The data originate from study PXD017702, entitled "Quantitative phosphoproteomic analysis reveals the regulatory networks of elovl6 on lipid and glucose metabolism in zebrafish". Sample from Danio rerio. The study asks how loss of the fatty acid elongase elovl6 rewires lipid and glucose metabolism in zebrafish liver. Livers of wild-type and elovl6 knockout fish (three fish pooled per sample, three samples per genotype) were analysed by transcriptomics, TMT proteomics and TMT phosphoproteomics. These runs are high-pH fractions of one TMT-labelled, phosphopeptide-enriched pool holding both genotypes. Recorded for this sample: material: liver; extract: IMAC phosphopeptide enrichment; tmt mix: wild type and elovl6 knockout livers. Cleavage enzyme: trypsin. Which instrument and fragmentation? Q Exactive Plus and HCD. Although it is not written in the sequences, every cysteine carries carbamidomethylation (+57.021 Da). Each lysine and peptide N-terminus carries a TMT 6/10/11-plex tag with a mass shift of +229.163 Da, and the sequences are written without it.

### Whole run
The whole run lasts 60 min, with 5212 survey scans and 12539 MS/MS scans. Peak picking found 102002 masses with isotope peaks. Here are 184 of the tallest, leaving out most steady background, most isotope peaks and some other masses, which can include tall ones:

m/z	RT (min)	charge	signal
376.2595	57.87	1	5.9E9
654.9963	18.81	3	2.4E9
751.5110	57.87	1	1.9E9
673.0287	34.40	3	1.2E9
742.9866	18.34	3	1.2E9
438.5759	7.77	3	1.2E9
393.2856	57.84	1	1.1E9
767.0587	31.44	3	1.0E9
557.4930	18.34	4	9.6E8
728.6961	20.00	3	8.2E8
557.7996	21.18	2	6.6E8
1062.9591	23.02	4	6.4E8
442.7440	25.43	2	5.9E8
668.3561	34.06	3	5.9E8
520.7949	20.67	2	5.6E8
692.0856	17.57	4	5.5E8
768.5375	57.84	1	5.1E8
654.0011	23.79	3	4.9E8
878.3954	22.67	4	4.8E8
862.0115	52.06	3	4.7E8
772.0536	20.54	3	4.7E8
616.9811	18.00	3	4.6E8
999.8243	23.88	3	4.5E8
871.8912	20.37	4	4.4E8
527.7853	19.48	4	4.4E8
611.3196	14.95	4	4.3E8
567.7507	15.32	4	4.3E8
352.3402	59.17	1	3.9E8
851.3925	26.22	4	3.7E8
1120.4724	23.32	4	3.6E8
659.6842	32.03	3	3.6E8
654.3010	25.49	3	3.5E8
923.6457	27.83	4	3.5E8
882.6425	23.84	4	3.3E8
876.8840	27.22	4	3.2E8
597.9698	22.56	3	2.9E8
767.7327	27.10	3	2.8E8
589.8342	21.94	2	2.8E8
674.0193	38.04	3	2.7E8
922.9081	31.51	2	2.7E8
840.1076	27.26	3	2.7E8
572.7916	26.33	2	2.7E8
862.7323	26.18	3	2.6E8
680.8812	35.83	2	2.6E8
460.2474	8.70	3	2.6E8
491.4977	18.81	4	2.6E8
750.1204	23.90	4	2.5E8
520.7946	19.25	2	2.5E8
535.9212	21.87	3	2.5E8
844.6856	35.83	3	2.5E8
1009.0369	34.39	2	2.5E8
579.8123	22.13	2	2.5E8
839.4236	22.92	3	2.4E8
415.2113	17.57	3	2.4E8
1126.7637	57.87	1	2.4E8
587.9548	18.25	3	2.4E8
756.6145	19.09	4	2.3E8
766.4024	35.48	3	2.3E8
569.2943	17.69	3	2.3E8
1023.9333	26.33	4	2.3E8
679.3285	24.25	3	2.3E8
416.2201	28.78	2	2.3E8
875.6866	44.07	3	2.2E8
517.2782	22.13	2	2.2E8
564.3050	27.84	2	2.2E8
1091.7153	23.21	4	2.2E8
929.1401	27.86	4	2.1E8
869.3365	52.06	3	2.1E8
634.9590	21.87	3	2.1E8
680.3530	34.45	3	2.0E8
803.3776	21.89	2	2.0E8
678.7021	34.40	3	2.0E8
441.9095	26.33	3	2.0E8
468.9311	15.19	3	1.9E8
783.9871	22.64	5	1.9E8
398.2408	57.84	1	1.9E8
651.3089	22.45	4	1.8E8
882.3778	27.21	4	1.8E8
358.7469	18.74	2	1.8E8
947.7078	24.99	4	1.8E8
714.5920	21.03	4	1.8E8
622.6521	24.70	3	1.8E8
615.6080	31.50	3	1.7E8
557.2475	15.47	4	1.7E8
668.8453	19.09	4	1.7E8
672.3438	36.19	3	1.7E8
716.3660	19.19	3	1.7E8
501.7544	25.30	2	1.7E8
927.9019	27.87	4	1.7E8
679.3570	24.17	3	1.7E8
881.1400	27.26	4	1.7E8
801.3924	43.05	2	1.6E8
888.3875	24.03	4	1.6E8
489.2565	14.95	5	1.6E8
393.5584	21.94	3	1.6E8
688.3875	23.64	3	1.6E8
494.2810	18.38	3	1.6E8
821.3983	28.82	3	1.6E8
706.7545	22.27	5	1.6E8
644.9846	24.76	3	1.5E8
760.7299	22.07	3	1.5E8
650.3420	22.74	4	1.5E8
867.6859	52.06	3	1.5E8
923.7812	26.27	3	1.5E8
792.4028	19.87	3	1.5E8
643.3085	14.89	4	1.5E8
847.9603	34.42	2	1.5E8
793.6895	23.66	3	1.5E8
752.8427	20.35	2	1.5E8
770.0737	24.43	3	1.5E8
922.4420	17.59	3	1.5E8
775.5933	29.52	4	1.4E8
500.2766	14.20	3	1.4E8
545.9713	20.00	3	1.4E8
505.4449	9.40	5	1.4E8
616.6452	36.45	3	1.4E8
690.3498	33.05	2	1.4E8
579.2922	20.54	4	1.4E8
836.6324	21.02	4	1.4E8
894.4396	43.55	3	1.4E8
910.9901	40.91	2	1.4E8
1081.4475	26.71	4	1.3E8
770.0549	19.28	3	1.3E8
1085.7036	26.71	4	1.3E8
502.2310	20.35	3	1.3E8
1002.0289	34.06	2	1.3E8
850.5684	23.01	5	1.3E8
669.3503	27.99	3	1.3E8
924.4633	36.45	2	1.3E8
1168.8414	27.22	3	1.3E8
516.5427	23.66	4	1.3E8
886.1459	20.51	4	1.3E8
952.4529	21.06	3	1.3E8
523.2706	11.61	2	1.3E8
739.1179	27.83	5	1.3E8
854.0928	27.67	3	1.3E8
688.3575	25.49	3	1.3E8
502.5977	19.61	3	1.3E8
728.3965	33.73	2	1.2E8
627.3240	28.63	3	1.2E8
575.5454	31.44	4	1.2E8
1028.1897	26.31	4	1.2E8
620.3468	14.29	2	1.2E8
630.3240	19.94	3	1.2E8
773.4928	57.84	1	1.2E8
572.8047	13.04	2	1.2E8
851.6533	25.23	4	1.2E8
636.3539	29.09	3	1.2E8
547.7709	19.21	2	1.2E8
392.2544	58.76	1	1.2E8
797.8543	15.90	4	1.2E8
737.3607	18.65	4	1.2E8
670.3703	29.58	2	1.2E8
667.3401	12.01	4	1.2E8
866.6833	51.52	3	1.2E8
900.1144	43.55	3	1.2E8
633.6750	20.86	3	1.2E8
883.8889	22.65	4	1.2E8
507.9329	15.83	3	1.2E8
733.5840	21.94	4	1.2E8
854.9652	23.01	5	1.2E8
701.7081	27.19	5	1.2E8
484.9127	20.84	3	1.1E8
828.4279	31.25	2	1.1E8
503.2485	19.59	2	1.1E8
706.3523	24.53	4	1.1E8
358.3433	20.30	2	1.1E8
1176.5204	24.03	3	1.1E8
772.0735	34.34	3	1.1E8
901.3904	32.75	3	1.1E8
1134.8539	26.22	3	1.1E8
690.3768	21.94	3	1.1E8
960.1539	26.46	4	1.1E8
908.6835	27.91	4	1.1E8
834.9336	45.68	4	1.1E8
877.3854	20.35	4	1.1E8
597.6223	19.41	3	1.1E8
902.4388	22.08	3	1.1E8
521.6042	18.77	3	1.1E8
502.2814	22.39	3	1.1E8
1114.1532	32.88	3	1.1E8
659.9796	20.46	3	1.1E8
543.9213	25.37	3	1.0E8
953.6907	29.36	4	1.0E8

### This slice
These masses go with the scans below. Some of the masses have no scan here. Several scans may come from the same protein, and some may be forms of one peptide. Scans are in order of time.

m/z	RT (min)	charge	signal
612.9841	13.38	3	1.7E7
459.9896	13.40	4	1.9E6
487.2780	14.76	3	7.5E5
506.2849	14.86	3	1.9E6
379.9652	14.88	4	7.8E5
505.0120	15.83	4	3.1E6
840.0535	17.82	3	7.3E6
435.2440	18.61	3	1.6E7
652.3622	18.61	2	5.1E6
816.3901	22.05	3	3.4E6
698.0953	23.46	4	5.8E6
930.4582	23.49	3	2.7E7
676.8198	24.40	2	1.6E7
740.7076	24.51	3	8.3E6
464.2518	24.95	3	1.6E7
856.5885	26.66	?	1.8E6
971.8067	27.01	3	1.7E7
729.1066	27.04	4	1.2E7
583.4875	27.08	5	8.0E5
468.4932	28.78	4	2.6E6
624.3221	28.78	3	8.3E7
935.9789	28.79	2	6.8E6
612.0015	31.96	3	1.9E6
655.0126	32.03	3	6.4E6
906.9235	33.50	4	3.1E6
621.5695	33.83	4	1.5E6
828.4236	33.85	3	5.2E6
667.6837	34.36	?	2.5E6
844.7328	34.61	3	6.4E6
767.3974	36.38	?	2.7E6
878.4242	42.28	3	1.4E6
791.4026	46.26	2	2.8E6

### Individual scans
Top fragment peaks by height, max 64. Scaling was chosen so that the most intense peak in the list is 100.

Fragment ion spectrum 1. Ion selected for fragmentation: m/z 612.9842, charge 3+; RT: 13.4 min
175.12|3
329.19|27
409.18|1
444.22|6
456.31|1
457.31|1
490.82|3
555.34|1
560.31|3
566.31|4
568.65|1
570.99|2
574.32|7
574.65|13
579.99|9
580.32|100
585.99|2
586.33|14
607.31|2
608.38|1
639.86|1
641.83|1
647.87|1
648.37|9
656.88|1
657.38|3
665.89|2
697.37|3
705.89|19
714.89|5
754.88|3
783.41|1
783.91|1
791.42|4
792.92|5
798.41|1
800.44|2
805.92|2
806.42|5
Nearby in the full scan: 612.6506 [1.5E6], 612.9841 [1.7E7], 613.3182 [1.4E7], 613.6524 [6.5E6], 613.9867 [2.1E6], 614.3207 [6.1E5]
Annotated peaks: 175.12: y1; 329.19: y3; 444.22: y4; 457.31: b2; 456.31: b4^2; 754.88: b9^2; 641.83: y10-98^2; 490.82: b5-98^2; 555.34: b6-98^2; 648.37: b8-98^2; 705.89: b9-98^2; 580.32: precursor-98^3; 607.31: precursor-17^3
Likeliest peptide: ARPKS[+79.9663]EADDGPR - high
From: Eukaryotic translation initiation factor 4B (eif4ba, A0A0R4IMF6)

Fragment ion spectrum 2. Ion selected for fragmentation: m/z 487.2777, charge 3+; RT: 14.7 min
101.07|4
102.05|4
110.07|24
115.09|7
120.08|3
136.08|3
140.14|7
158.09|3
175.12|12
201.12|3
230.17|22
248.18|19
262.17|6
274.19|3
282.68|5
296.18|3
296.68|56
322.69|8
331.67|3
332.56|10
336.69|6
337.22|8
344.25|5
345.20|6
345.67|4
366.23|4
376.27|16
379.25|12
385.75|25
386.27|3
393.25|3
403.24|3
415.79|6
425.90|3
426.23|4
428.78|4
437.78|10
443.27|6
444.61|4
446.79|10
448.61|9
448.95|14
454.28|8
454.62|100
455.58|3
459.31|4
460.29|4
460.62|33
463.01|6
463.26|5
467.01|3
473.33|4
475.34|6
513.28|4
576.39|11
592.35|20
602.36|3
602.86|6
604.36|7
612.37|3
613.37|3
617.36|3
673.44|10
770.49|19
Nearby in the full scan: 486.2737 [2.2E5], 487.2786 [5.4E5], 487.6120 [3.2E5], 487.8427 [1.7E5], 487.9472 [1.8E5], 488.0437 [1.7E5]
Annotated peaks: 376.27: y1; 475.34: y2; 576.39: y3; 673.44: y4; 337.22: y4^2; 770.49: y5; 385.75: y5^2; 386.27: b1; 262.17: b2^2; 345.67: b3^2; 592.35: b3-98; 296.68: b3-98^2; 345.20: b4-98^2; 454.62: precursor-98^3; 201.12: internal-TV; 110.07: imm H; 230.17: tag ion
Likeliest peptide: RHS[+79.9663]PPTVK - high
From: Phosphoribosyl pyrophosphate synthase-associated protein 2 (prpsap2, Q803V2)

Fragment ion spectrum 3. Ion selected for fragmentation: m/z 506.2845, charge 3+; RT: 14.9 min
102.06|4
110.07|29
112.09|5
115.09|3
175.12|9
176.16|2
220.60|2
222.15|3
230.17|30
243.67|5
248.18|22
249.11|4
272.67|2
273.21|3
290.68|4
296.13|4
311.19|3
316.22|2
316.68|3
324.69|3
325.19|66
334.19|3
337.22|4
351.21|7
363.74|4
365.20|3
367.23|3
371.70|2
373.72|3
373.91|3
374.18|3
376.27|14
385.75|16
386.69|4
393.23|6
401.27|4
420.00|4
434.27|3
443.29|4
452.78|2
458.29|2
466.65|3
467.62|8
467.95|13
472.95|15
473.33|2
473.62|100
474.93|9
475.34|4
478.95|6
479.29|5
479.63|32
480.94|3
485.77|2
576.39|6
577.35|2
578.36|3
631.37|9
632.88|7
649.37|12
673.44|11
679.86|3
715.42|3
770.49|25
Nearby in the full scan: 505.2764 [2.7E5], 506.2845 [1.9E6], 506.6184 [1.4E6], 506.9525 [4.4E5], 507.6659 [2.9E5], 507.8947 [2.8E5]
Relative to scan 2, the neutral mass is about 57.02 Da heavier. Recurring here: scan 2's y1, y2, y3, y4, y4^2, y5 and y5^2. Shifted by that mass, divided by the ion's charge: scan 2's b1 to 443.29 (b2 here), b2^2 to 290.68 (b3^2 here), b3^2 to 374.18 (b4^2 here).
Annotated peaks: 376.27: y1; 475.34: y2; 576.39: y3; 673.44: y4; 337.22: y4^2; 770.49: y5; 385.75: y5^2; 443.29: b2; 222.15: b2^2; 290.68: b3^2; 374.18: b4^2; 649.37: b4-98; 325.19: b4-98^2; 373.72: b5-98^2; 473.62: precursor-98^3; 110.07: imm H; 112.09: imm R-17; 230.17: tag ion
Likeliest peptide: GRHS[+79.9663]PPTVK - high
From: Phosphoribosyl pyrophosphate synthase-associated protein 2 (prpsap2, Q803V2)

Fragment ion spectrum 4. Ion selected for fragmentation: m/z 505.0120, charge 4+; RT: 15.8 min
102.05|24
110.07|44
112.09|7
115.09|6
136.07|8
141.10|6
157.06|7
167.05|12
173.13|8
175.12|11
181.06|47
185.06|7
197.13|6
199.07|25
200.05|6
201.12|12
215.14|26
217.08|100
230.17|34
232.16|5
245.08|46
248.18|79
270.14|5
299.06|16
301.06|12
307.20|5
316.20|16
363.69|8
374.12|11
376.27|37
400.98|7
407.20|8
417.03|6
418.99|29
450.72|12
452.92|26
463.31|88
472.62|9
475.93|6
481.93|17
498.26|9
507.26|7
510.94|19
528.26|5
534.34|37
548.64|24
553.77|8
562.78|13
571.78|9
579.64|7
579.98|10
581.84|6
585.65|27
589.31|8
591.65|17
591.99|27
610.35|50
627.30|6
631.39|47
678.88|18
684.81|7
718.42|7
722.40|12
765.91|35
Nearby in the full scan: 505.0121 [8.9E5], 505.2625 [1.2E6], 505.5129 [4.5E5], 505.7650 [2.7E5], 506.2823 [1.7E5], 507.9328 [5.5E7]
Annotated peaks: 376.27: y1; 463.31: y2; 232.16: y2^2; 534.34: y3; 631.39: y4; 316.20: y4^2; 718.42: y5; 307.20: y4-18^2; 684.81: b11-18^2; 102.05: imm E; 110.07: imm H; 230.17: tag ion
Likeliest peptide: DEELSSHGSQSPASK - medium
From: Eukaryotic translation initiation factor 4B (eif4ba, A0A0R4IMF6), if the peptide is right

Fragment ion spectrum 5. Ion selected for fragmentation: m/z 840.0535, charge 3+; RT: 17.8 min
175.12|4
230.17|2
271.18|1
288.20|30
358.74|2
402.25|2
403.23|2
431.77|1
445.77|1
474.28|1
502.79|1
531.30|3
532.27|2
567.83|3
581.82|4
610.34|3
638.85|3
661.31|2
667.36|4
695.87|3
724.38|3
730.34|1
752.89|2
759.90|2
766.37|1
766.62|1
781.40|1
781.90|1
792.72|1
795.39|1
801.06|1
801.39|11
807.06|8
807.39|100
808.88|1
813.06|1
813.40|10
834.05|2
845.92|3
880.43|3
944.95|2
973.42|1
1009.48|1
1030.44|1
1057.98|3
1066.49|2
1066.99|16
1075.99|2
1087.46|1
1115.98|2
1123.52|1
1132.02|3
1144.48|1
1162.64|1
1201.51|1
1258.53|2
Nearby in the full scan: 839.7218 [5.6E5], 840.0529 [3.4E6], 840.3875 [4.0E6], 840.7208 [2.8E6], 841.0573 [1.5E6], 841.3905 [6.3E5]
Annotated peaks: 175.12: y1; 288.20: y2; 403.23: y3; 532.27: y4; 661.31: y5; 358.74: b2^2; 402.25: b3^2; 445.77: b4^2; 474.28: b5^2; 502.79: b6^2; 531.30: b7^2; 1162.64: b8; 581.82: b8^2; 610.34: b9^2; 638.85: b10^2; 667.36: b11^2; 695.87: b12^2; 724.38: b13^2; 752.89: b14^2; 781.40: b15^2; 845.92: b16^2; 1115.98: b20^2; 271.18: y2-17; 730.34: y6-98; 973.42: y9-98; 1030.44: y10-98; 1087.46: y11-98; 1144.48: y12-98; 1201.51: y13-98; 1258.53: y14-98; 880.43: b17-98^2; 944.95: b18-98^2; 1009.48: b19-98^2; 1066.99: b20-98^2; 1123.52: b21-98^2; 807.39: precursor-98^3; 834.05: precursor-18^3; 230.17: tag ion; 781.90: b15^2 iso1
Likeliest peptide: KESSGGGTGGGGGGGES[+79.9663]EEDLR - high
From: Kinectin 1 (ktn1, E7F049)

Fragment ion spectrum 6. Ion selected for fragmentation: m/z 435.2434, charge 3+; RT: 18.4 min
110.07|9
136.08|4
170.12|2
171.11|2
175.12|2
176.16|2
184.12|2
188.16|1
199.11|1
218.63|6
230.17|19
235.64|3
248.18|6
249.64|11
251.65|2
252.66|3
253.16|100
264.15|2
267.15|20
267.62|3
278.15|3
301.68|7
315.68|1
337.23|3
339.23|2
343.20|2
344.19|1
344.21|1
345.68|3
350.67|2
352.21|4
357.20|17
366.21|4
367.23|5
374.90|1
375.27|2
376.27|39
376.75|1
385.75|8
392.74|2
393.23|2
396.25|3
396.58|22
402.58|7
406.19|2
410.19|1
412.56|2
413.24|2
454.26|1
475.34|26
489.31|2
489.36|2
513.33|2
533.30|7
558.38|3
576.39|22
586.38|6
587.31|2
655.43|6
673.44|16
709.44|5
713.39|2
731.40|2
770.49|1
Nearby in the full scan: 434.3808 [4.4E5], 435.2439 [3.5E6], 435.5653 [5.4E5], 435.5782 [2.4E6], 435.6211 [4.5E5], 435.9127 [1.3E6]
Relative to scan 2, this peptide measures about 156.10 Da lighter. The peaks in common include scan 2's y1, y2, y3, y4, y4^2, y5 and y5^2. Moved by the same mass, divided by the ion's charge: that scan's b2^2 to 184.12 (b1^2 here), b3^2 to 267.62 (b2^2 here).
Annotated peaks: 376.27: y1; 475.34: y2; 576.39: y3; 673.44: y4; 337.23: y4^2; 770.49: y5; 385.75: y5^2; 367.23: b1; 184.12: b1^2; 267.62: b2^2; 558.38: y3-18; 655.43: y4-18; 376.75: y5-18^2; 218.63: b2-98^2; 533.30: b3-98; 267.15: b3-98^2; 315.68: b4-98^2; 731.40: b5-98; 366.21: b5-98^2; 406.19: b5-18^2; 339.23: a1; 402.58: precursor-98^3; 171.11: internal-PT-28; 199.11: internal-PT; 110.07: imm H; 230.17: tag ion
Likeliest peptide: HS[+79.9663]PPTVK - fairly high
From: Phosphoribosyl pyrophosphate synthase-associated protein 2 (prpsap2, Q803V2)

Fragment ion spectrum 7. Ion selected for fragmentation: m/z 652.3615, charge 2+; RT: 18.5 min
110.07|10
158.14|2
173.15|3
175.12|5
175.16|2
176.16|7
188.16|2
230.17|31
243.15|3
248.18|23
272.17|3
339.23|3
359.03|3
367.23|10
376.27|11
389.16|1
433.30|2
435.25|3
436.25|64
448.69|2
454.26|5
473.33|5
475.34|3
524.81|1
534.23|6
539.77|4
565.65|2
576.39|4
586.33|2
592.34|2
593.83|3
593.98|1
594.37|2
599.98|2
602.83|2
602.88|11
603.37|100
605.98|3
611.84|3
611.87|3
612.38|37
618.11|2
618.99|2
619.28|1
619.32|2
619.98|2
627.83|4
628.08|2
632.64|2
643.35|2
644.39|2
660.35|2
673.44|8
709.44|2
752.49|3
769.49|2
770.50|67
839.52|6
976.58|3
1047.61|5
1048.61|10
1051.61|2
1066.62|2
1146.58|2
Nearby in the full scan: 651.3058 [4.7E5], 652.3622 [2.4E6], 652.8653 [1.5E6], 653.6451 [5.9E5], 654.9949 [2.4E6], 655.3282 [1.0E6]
The same neutral mass as scan 6, in a different charge state and at about the same time. The peaks in common include scan 6's b1, y1, y2, y3, y4 and y5.
Annotated peaks: 376.27: y1; 475.34: y2; 576.39: y3; 673.44: y4; 770.50: y5; 367.23: b1; 534.23: b2; 752.49: y5-18; 839.52: y6-98; 436.25: b2-98; 339.23: a1; 603.37: precursor-98^2; 643.35: precursor-18^2; 110.07: imm H; 230.17: tag ion
Likeliest peptide: HS[+79.9663]PPTVK - fairly high
From: Phosphoribosyl pyrophosphate synthase-associated protein 2 (prpsap2, Q803V2)

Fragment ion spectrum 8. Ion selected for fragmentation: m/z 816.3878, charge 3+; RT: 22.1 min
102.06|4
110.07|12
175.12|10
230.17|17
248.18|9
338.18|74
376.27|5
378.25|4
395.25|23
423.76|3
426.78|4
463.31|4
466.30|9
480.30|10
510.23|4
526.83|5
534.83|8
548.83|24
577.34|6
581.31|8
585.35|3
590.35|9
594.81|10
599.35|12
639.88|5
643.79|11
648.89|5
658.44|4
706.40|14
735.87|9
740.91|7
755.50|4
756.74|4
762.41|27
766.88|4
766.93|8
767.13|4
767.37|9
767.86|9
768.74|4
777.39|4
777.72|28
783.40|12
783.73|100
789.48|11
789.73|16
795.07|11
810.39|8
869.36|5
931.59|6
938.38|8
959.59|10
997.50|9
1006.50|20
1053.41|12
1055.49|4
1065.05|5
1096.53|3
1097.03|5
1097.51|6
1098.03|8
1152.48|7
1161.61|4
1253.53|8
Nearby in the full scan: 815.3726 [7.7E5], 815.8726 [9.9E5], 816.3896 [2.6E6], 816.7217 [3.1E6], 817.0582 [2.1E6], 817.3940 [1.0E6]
Annotated peaks: 175.12: y1; 338.18: y2; 510.23: y4; 869.36: y7; 789.48: b3; 395.25: b3^2; 423.76: b4^2; 959.59: b5; 480.30: b5^2; 548.83: b6^2; 599.35: b7^2; 648.89: b8^2; 706.40: b9^2; 1055.49: b15^2; 938.38: y8-98; 1053.41: y9-98; 1152.48: y10-98; 1253.53: y11-98; 590.35: b7-18^2; 639.88: b8-18^2; 740.91: b10-98^2; 1006.50: b15-98^2; 931.59: a5; 783.73: precursor-98^3; 810.39: precursor-18^3; 102.06: imm E; 110.07: imm H; 230.17: tag ion
Likeliest peptide: KSDGIHTVDS[+79.9663]TEEGDYR - high
From: Transmembrane emp24 domain-containing protein 1a precursor (tmed1a, Q6DBT1)

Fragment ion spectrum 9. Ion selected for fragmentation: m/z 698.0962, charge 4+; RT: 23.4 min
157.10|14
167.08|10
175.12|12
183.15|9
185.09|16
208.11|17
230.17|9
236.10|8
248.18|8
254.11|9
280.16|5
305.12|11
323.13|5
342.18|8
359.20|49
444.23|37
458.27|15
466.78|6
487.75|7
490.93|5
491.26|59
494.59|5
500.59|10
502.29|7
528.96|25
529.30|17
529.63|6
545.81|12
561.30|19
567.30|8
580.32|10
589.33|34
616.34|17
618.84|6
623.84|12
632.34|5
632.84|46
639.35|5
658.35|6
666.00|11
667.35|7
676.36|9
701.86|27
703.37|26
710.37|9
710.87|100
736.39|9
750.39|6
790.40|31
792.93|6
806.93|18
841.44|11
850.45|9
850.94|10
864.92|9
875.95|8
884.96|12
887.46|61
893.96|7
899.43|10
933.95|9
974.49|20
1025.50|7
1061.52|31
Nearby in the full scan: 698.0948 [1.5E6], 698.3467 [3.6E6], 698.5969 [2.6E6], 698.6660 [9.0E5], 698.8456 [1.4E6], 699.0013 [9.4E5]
Annotated peaks: 175.12: y1; 359.20: y3; 458.27: y4; 616.34: y6; 703.37: y7; 790.40: y8; 887.46: y9; 444.23: y9^2; 974.49: y10; 487.75: y10^2; 1061.52: y11; 466.78: b4^2; 502.29: b5^2; 545.81: b6^2; 589.33: b7^2; 632.84: b8^2; 676.36: b9^2; 864.92: b12^2; 342.18: y3-17; 580.32: b7-18^2; 623.84: b8-18^2; 667.35: b9-18^2; 710.87: b10-98^2; 899.43: b13-18^2; 157.10: internal-SP-28; 167.08: internal-SP-18; 185.09: internal-SP; 230.17: tag ion
Likeliest peptide: SKEEASSSSS[+79.9663]PLSSPSSSAVPSR - low; SKEEASSS[+79.9663]SSPLSSPSSSAVPSR - very low; SKEEASS[+79.9663]SSSPLSSPSSSAVPSR - very low; SKEEASSSS[+79.9663]SPLSSPSSSAVPSR - very low
From: Coronin-7 isoform X1 (coro7, A0AC58IY37)

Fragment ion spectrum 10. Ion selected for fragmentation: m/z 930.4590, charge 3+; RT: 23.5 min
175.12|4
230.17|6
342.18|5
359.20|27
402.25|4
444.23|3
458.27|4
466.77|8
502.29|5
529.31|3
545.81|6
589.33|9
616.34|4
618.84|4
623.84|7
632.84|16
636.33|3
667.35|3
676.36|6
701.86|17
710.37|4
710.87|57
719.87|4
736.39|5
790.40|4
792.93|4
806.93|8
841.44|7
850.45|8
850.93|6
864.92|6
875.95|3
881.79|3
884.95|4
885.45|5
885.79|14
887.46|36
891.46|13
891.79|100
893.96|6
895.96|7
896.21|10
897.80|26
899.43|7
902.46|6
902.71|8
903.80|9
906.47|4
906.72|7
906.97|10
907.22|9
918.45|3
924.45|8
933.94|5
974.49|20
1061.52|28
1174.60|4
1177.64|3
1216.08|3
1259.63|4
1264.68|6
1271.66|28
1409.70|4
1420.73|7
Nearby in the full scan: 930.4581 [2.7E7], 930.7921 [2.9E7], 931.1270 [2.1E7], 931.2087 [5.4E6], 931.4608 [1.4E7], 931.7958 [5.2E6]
Annotated peaks: 175.12: y1; 359.20: y3; 458.27: y4; 529.31: y5; 616.34: y6; 790.40: y8; 887.46: y9; 444.23: y9^2; 974.49: y10; 1061.52: y11; 1174.60: y12; 1271.66: y13; 636.33: y13^2; 402.25: b3^2; 466.77: b4^2; 502.29: b5^2; 545.81: b6^2; 1177.64: b7; 589.33: b7^2; 1264.68: b8; 632.84: b8^2; 676.36: b9^2; 864.92: b12^2; 1216.08: b20^2; 342.18: y3-17; 623.84: b8-18^2; 667.35: b9-18^2; 1420.73: b10-98; 710.87: b10-98^2; 899.43: b13-18^2; 897.80: precursor-98^3; 924.45: precursor-18^3; 230.17: tag ion
Likeliest peptide: SKEEASSSSS[+79.9663]PLSSPSSSAVPSR - fairly high; SKEEASSSS[+79.9663]SPLSSPSSSAVPSR - very low
From: Coronin-7 isoform X1 (coro7, A0AC58IY37)

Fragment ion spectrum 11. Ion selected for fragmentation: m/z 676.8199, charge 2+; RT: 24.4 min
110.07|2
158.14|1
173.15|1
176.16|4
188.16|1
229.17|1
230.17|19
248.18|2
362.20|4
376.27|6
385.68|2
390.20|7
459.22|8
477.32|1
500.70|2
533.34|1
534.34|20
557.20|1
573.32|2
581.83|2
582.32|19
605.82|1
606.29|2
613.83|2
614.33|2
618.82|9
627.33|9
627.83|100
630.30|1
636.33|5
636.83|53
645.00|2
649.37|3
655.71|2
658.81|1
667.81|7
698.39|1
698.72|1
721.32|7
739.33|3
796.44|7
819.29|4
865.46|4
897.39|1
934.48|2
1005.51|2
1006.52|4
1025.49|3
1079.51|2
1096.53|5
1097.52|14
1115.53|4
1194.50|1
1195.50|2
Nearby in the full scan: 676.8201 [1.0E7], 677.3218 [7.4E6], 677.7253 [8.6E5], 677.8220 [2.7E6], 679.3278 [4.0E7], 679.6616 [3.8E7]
Annotated peaks: 376.27: y1; 477.32: y2; 534.34: y3; 649.37: y4; 796.44: y5; 390.20: b1; 557.20: b2; 819.29: b4; 865.46: y6-98; 459.22: b2-98; 606.29: b3-98; 721.32: b4-98; 362.20: a1; 627.83: precursor-98^2; 667.81: precursor-18^2; 230.17: tag ion
Likeliest peptide: CS[+79.9663]FDGTK - high
From: Neurabin-1 (ppp1r9ala, E7F571)

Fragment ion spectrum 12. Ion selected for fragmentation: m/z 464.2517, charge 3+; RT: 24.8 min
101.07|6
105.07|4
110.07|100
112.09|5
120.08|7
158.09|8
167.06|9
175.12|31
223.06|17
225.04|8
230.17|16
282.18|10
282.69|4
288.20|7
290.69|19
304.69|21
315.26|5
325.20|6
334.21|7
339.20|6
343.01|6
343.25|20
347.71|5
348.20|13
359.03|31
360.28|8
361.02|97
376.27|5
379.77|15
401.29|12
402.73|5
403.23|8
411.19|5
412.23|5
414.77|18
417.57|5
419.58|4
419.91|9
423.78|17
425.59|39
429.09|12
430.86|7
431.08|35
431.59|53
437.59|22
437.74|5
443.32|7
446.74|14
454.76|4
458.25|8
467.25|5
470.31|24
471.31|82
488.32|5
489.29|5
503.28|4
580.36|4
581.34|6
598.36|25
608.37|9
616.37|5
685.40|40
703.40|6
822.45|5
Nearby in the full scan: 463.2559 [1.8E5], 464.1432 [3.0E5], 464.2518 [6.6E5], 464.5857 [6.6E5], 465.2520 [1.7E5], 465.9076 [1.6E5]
Annotated peaks: 175.12: y1; 288.20: y2; 401.29: y3; 488.32: y4; 616.37: y5; 343.25: b1; 471.31: b2; 608.37: b3; 304.69: b3^2; 158.09: y1-17; 470.31: y4-18; 598.36: y5-18; 685.40: y6-98; 822.45: y7-98; 339.20: b4-98^2; 403.23: b5-98^2; 446.74: b6-98^2; 503.28: b7-98^2; 315.26: a1; 443.32: a2; 431.59: precursor-98^3; 458.25: precursor-18^3; 101.07: imm Q; 110.07: imm H; 112.09: imm R-17; 230.17: tag ion
Likeliest peptide: LQHS[+79.9663]QSILR - medium; LQHSQS[+79.9663]ILR - very low
From: IQ motif and Sec7 domain ArfGEF 1b (iqsec1b, E7EZE5)

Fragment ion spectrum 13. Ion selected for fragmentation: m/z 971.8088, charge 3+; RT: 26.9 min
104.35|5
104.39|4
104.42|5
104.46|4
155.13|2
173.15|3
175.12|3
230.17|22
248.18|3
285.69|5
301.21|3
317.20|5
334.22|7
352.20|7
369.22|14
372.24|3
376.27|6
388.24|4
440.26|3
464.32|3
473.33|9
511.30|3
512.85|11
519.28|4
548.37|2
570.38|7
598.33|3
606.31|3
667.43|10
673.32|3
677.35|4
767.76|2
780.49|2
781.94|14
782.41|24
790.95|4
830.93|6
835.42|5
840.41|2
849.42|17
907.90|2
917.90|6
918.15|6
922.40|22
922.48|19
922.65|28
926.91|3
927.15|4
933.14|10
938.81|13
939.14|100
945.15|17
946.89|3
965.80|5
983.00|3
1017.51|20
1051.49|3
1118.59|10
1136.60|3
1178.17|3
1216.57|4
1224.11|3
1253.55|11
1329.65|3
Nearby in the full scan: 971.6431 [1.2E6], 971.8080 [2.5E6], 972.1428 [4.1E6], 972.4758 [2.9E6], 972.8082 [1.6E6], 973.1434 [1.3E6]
Annotated peaks: 175.12: y1; 369.22: y3; 440.26: y4; 511.30: y5; 598.33: y6; 782.41: y8; 1216.57: y12; 830.93: y14^2; 317.20: b1; 388.24: b2; 519.28: b3; 606.31: b4; 677.35: b5; 1051.49: b9; 1253.55: b11; 849.42: b13^2; 983.00: b16^2; 352.20: y3-17; 1118.59: y12-98; 781.94: y14-98^2; 840.41: b13-18^2; 1017.51: b17-98^2; 1224.11: b22-98^2; 939.14: precursor-98^3; 965.80: precursor-18^3; 230.17: tag ion
Likeliest peptide: SAMSAGSTESDSKPAVS[+79.9663]PSSAAPPR - high
From: Eukaryotic translation initiation factor 4B (eif4ba, A0A0R4IMF6)

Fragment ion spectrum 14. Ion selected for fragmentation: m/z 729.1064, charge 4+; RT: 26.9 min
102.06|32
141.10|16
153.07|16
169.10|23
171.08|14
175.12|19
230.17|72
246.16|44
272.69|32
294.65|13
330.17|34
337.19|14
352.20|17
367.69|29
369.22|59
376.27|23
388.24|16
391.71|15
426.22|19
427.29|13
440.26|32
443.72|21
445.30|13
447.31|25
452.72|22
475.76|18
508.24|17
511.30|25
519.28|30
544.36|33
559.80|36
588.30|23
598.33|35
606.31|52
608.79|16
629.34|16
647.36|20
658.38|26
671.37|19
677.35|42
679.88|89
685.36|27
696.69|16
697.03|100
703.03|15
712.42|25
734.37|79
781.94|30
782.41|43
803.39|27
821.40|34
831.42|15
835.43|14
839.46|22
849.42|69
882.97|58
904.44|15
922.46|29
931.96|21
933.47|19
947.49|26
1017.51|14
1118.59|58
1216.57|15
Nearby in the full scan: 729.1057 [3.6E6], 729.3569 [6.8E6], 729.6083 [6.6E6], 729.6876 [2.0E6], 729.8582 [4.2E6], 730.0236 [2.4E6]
Same neutral mass as scan 13, at another charge and at about the same time. The peaks in common include scan 13's b13^2, y1, y3, y4, y5, y6, y8 and y12.
Annotated peaks: 175.12: y1; 369.22: y3; 440.26: y4; 511.30: y5; 598.33: y6; 685.36: y7; 782.41: y8; 391.71: y8^2; 1216.57: y12; 608.79: y12^2; 931.96: y16^2; 388.24: b2; 519.28: b3; 606.31: b4; 677.35: b5; 734.37: b6; 821.40: b7; 849.42: b13^2; 933.47: b15^2; 352.20: y3-17; 426.22: y9-98^2; 475.76: y10-98^2; 1118.59: y12-98; 559.80: y12-98^2; 781.94: y14-98^2; 839.46: y15-98^2; 882.97: y16-98^2; 947.49: y17-98^2; 588.30: b4-18; 803.39: b7-18; 904.44: b8-18; 1017.51: b17-98^2; 141.10: internal-PA-28; 169.10: internal-PA; 337.19: internal-AAPP; 427.29: internal-SK-18; 445.30: internal-SK; 647.36: internal-SDSK; 102.06: imm E; 230.17: tag ion
Likeliest peptide: SAMSAGSTESDSKPAVS[+79.9663]PSSAAPPR - high
From: Eukaryotic translation initiation factor 4B (eif4ba, A0A0R4IMF6)

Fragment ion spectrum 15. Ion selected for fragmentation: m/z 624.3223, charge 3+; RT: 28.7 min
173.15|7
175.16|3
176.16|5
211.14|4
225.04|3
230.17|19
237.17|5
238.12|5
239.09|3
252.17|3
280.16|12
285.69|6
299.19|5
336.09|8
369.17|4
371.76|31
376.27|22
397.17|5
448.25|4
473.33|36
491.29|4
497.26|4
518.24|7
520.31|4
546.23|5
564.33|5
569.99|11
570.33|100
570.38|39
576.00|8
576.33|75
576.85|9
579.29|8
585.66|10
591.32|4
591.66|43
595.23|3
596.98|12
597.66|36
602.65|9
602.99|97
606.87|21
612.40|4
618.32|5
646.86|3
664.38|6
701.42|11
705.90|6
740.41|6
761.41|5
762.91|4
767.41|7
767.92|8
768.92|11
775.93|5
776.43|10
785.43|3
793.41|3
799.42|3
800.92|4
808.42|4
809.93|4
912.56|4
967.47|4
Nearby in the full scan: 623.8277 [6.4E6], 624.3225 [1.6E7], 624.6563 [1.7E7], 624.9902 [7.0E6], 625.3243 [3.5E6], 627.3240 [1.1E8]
Annotated peaks: 376.27: y1; 473.33: y2; 237.17: y2^2; 371.76: y4^2; 606.87: y8^2; 664.38: y9^2; 397.17: b1; 612.40: y3-17; 595.23: b3-64; 369.17: a1; 591.66: precursor-98^3; 602.99: precursor-64^3; 618.32: precursor-18^3; 230.17: tag ion
Likeliest peptide: S[+79.9663]M[+15.9949]DNLNELRPK - high
From: RING-type E3 ubiquitin transferase (trim25, Q7ZVQ7)

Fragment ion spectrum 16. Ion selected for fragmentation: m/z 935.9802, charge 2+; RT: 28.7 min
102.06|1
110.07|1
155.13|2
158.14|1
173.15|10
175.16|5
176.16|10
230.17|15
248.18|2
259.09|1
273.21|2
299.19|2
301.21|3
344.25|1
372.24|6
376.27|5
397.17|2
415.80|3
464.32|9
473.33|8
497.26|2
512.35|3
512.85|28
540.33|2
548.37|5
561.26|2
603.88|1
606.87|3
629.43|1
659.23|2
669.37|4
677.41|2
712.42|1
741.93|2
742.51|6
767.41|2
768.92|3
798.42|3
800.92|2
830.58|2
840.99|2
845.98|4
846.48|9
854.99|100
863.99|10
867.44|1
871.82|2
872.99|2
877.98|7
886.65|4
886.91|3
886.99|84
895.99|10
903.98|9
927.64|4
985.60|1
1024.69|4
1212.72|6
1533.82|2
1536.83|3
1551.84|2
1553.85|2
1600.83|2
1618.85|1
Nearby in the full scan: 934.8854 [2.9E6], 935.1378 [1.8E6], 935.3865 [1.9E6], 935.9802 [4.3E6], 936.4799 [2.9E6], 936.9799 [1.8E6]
Same neutral mass as scan 15, in a different charge state and at about the same time. The peaks in common include that scan's b1, y1, y2 and y8^2.
Annotated peaks: 376.27: y1; 473.33: y2; 629.43: y3; 742.51: y4; 985.60: y6; 1212.72: y8; 606.87: y8^2; 397.17: b1; 659.23: b3; 561.26: b3-98; 886.99: precursor-98^2; 903.98: precursor-64^2; 102.06: imm E; 230.17: tag ion
Likeliest peptide: S[+79.9663]M[+15.9949]DNLNELRPK - high
From: RING-type E3 ubiquitin transferase (trim25, Q7ZVQ7)

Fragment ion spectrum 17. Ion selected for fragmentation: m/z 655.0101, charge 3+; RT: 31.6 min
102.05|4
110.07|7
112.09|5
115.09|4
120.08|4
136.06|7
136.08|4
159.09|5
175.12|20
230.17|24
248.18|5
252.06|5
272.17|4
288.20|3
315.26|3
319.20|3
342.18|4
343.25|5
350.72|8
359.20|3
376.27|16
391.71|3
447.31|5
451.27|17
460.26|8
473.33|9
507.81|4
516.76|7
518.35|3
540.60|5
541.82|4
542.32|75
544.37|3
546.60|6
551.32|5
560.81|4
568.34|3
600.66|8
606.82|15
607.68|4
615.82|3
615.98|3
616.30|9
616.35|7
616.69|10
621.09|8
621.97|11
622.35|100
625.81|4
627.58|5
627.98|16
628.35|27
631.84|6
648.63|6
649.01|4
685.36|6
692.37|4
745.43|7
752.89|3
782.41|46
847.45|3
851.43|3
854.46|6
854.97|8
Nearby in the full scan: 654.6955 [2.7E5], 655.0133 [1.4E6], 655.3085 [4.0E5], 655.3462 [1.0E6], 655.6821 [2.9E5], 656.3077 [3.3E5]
Annotated peaks: 175.12: y1; 359.20: y3; 685.36: y6; 782.41: y7; 391.71: y7^2; 343.25: b1; 745.43: b5; 451.27: b6^2; 507.81: b7^2; 851.43: b13^2; 342.18: y3-17; 560.81: y10-98^2; 542.32: b8-98^2; 315.26: a1; 622.35: precursor-98^3; 649.01: precursor-18^3; 112.09: imm R-17; 230.17: tag ion
Likeliest peptide: LTVSDRIS[+79.9663]PPQTPSR - high
From: ERBB receptor feedback inhibitor 1a (errfi1a, A3KNJ9)

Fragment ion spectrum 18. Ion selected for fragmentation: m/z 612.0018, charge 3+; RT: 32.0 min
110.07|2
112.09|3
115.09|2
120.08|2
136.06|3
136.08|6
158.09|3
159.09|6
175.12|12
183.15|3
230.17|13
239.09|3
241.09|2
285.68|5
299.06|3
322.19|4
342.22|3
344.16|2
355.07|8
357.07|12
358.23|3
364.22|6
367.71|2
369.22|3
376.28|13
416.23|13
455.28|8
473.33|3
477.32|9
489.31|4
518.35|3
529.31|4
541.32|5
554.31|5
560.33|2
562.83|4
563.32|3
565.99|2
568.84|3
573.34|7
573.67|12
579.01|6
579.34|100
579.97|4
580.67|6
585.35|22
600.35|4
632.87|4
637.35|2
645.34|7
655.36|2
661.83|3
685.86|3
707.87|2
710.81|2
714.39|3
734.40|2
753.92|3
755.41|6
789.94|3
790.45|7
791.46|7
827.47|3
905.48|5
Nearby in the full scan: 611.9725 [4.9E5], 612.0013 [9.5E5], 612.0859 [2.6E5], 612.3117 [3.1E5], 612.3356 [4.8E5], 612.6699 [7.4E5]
Annotated peaks: 175.12: y1; 529.31: y5; 600.35: y6; 714.39: y7; 827.47: y8; 358.23: b1; 364.22: b4^2; 158.09: y1-17; 554.31: b3-17; 455.28: b6-98^2; 568.84: b8-98^2; 632.87: b10-98^2; 579.34: precursor-98^3; 112.09: imm R-17; 230.17: tag ion
Likeliest peptide: QVNRLS[+79.9663]LNAGPISR - high
From: Neurabin-1 (ppp1r9ala, E7F571)

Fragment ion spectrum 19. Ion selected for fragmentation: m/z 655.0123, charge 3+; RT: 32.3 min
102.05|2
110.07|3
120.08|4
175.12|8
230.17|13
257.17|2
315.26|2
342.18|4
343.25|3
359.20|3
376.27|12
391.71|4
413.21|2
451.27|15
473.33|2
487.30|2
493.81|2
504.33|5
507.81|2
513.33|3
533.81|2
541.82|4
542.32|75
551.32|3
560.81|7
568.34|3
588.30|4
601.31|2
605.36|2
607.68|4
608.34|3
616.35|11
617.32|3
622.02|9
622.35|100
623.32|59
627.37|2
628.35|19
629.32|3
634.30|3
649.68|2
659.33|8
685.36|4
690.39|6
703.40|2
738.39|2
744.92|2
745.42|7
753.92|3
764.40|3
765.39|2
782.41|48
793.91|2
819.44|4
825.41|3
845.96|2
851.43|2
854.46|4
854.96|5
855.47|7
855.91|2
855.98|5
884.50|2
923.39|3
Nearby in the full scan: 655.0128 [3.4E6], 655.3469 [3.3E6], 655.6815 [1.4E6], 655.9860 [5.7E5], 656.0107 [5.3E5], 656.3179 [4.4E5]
The same precursor as scan 17. Recurring here: scan 17's b6^2, b7^2, b13^2, y1, y3, y6, y7 and y7^2.
Annotated peaks: 175.12: y1; 359.20: y3; 588.30: y5; 685.36: y6; 782.41: y7; 391.71: y7^2; 343.25: b1; 745.42: b5; 451.27: b6^2; 507.81: b7^2; 851.43: b13^2; 342.18: y3-17; 764.40: y7-18; 765.39: y7-17; 560.81: y10-98^2; 884.50: b6-17; 542.32: b8-98^2; 703.40: b11-98^2; 753.92: b12-98^2; 793.91: b12-18^2; 845.96: b14-98^2; 315.26: a1; 622.35: precursor-98^3; 230.17: tag ion
Likeliest peptide: LTVSDRIS[+79.9663]PPQTPSR - high
From: ERBB receptor feedback inhibitor 1a (errfi1a, A3KNJ9)

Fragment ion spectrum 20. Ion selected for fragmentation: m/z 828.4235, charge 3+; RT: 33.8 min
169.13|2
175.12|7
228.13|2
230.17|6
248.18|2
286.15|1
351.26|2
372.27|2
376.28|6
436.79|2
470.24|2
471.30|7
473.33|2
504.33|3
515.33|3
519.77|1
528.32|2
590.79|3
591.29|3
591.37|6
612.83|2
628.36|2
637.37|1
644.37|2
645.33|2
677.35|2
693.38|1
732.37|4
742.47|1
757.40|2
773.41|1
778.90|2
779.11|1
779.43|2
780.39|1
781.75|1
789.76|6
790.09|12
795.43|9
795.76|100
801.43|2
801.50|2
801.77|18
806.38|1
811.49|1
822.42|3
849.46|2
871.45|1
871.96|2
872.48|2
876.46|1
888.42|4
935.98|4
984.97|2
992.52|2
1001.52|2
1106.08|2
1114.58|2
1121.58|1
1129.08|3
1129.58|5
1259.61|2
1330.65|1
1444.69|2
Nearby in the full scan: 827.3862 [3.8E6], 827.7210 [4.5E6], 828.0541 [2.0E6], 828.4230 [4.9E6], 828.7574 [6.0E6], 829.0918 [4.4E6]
Annotated peaks: 175.12: y1; 515.33: y4; 644.37: y5; 773.41: y6; 872.48: y7; 1001.52: y8; 1259.61: y10; 1330.65: y11; 1444.69: y12; 372.27: b2^2; 436.79: b3^2; 612.83: b6^2; 677.35: b7^2; 984.97: b12^2; 286.15: y2-17; 471.30: b4-98^2; 528.32: b5-98^2; 628.36: b7-98^2; 757.40: b9-98^2; 871.45: b11-98^2; 935.98: b12-98^2; 992.52: b13-98^2; 1106.08: b15-98^2; 795.76: precursor-98^3; 822.42: precursor-18^3; 228.13: internal-VQ; 230.17: tag ion; 871.96: b11-98^2 iso1
Likeliest peptide: KRES[+79.9663]NAEEEVEEIVQR - high
From: Neurabin-1 (ppp1r9ala, E7F571)

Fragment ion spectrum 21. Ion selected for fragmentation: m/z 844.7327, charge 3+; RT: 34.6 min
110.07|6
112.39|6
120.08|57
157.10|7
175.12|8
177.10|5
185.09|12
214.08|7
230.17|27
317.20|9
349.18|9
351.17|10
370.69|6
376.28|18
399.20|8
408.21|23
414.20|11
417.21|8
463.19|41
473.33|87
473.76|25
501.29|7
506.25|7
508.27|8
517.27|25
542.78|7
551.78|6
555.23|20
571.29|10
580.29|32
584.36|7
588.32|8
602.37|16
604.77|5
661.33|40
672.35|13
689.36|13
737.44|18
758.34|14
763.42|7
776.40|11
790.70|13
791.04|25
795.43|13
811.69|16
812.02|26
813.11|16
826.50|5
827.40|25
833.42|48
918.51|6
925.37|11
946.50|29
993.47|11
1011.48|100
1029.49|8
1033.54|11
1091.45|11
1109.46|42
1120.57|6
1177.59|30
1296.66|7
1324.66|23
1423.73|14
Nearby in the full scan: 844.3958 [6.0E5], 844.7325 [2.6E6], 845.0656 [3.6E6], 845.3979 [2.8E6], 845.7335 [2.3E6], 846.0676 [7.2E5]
Annotated peaks: 175.12: y1; 349.18: y3; 661.33: y6; 925.37: y8; 463.19: y8^2; 1109.46: y10; 555.23: y10^2; 604.77: y11^2; 317.20: b1; 501.29: b3; 588.32: b4; 689.36: b5; 776.40: b6; 833.42: b7; 946.50: b8; 1033.54: b9; 1120.57: b10; 1177.59: b11; 1324.66: b12; 1423.73: b13; 827.40: y8-98; 414.20: y8-98^2; 1011.48: y10-98; 1091.45: y10-18; 506.25: y10-98^2; 918.51: a8; 1296.66: a12; 157.10: internal-PS-28; 185.09: internal-PS; 120.08: imm F; 230.17: tag ion
Likeliest peptide: SPSSTSGLSSGFVPSPS[+79.9663]PSQSSR - high
From: Coronin-7 isoform X1 (coro7, A0AC58IY37)

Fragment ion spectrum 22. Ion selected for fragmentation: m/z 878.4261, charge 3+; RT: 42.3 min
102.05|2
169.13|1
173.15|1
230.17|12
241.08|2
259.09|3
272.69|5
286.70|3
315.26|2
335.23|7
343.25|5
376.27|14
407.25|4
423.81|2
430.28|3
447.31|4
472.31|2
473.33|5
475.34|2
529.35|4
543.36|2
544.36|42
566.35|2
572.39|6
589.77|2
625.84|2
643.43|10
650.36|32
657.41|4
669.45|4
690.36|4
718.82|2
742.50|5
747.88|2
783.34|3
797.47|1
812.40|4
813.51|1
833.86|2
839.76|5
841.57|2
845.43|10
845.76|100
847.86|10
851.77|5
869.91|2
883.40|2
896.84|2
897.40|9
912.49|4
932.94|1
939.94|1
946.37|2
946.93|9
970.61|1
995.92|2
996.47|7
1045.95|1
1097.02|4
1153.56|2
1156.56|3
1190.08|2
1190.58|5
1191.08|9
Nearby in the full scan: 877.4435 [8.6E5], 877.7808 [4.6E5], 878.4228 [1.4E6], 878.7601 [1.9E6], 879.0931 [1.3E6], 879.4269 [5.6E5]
Annotated peaks: nothing assigned
Likeliest peptide: unknown

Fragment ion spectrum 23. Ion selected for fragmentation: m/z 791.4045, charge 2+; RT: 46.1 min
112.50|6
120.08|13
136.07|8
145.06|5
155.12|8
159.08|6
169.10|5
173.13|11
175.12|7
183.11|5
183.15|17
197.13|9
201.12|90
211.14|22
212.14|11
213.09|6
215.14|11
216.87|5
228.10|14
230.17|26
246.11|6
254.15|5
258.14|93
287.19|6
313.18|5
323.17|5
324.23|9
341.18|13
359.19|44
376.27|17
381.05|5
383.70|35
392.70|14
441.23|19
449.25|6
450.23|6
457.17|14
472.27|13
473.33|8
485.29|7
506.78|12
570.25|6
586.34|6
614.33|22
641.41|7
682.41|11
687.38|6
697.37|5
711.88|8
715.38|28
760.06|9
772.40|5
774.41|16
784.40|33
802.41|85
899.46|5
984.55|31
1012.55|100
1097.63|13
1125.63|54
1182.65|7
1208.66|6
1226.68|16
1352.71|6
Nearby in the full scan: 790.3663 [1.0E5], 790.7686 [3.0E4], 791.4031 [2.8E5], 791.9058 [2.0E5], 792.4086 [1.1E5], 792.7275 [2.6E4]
Annotated peaks: 457.17: y4; 570.25: y5; 287.19: b1; 485.29: b3; 614.33: b4; 715.38: b5; 802.41: b6; 899.46: b7; 1012.55: b8; 1125.63: b9; 1226.68: b10; 201.12: y2-98; 258.14: y3-98; 359.19: y4-98; 472.27: y5-98; 682.41: y7-98; 697.37: b5-18; 784.40: b6-18; 1208.66: b10-18; 1352.71: b12-98; 586.34: a4; 687.38: a5; 774.41: a6; 984.55: a8; 1097.63: a9; 159.08: internal-TG; 183.15: internal-PL-28; 197.13: internal-LT-18; 211.14: internal-PL; 215.14: internal-LT; 324.23: internal-PLL; 230.17: tag ion
Likeliest peptide: GPTETSPLLTGS[+79.9663]I - high
From: DNA damage-regulated autophagy modulator protein 2b isoform X1 (dram2b, F1R7U0)

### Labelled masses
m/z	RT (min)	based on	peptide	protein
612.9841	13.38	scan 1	ARPKS[+79.9663]EADDGPR	eif4ba
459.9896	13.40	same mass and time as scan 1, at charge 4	ARPKS[+79.9663]EADDGPR	eif4ba
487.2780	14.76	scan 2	RHS[+79.9663]PPTVK	prpsap2
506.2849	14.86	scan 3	GRHS[+79.9663]PPTVK	prpsap2
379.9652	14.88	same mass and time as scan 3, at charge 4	GRHS[+79.9663]PPTVK	prpsap2
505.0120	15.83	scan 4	DEELSSHGSQSPASK (uncertain)	eif4ba, if the peptide is right
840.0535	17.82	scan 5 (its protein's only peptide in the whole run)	KESSGGGTGGGGGGGES[+79.9663]EEDLR	ktn1 (rests on one peptide)
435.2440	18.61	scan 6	HS[+79.9663]PPTVK	prpsap2
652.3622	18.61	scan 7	HS[+79.9663]PPTVK	prpsap2
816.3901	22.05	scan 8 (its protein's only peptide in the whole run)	KSDGIHTVDS[+79.9663]TEEGDYR	tmed1a (rests on one peptide)
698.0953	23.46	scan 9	SKEEASSSSS[+79.9663]PLSSPSSSAVPSR (site uncertain)	coro7
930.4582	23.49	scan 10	SKEEASSSSS[+79.9663]PLSSPSSSAVPSR (site uncertain)	coro7
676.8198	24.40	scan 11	CS[+79.9663]FDGTK	ppp1r9ala
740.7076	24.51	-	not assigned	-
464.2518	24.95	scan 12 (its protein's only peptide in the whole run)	LQHS[+79.9663]QSILR (site uncertain)	iqsec1b (rests on one peptide)
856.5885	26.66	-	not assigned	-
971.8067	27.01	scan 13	SAMSAGSTESDSKPAVS[+79.9663]PSSAAPPR	eif4ba
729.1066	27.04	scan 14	SAMSAGSTESDSKPAVS[+79.9663]PSSAAPPR	eif4ba
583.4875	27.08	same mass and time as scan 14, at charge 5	SAMSAGSTESDSKPAVS[+79.9663]PSSAAPPR	eif4ba
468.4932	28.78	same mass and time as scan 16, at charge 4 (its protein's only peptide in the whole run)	S[+79.9663]M[+15.9949]DNLNELRPK	trim25 (rests on one peptide)
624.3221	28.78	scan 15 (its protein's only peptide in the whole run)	S[+79.9663]M[+15.9949]DNLNELRPK	trim25 (rests on one peptide)
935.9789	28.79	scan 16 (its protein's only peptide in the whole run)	S[+79.9663]M[+15.9949]DNLNELRPK	trim25 (rests on one peptide)
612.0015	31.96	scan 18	QVNRLS[+79.9663]LNAGPISR	ppp1r9ala
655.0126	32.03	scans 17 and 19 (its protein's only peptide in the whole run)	LTVSDRIS[+79.9663]PPQTPSR	errfi1a (rests on one peptide)
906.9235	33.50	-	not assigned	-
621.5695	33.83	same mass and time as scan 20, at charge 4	KRES[+79.9663]NAEEEVEEIVQR	ppp1r9ala
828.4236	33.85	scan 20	KRES[+79.9663]NAEEEVEEIVQR	ppp1r9ala
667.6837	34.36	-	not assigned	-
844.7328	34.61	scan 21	SPSSTSGLSSGFVPSPS[+79.9663]PSQSSR	coro7
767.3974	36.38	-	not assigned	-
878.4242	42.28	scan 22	not assigned	-
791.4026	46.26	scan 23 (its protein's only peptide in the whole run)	GPTETSPLLTGS[+79.9663]I	dram2b (rests on one peptide)

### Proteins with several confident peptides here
- Scans 1, 13 and 14: 2 peptides of Eukaryotic translation initiation factor 4B (eif4ba, A0A0R4IMF6). These scans cover residues 207-218 and 486-510 of its 616 residues. Scan 4 may belong here too.
- Scans 2, 3, 6 and 7: 3 peptides of Phosphoribosyl pyrophosphate synthase-associated protein 2 (prpsap2, Q803V2). These scans cover residues 212-220 of its 357 residues.
- Scans 9, 10 and 21: 2 peptides of Coronin-7 isoform X1 (coro7, A0AC58IY37). These scans cover residues 413-458 of its 923 residues.
- Scans 11, 18 and 20: 3 peptides of Neurabin-1 (ppp1r9ala, E7F571). These scans cover residues 31-37, 214-227 and 447-462 of its 1332 residues.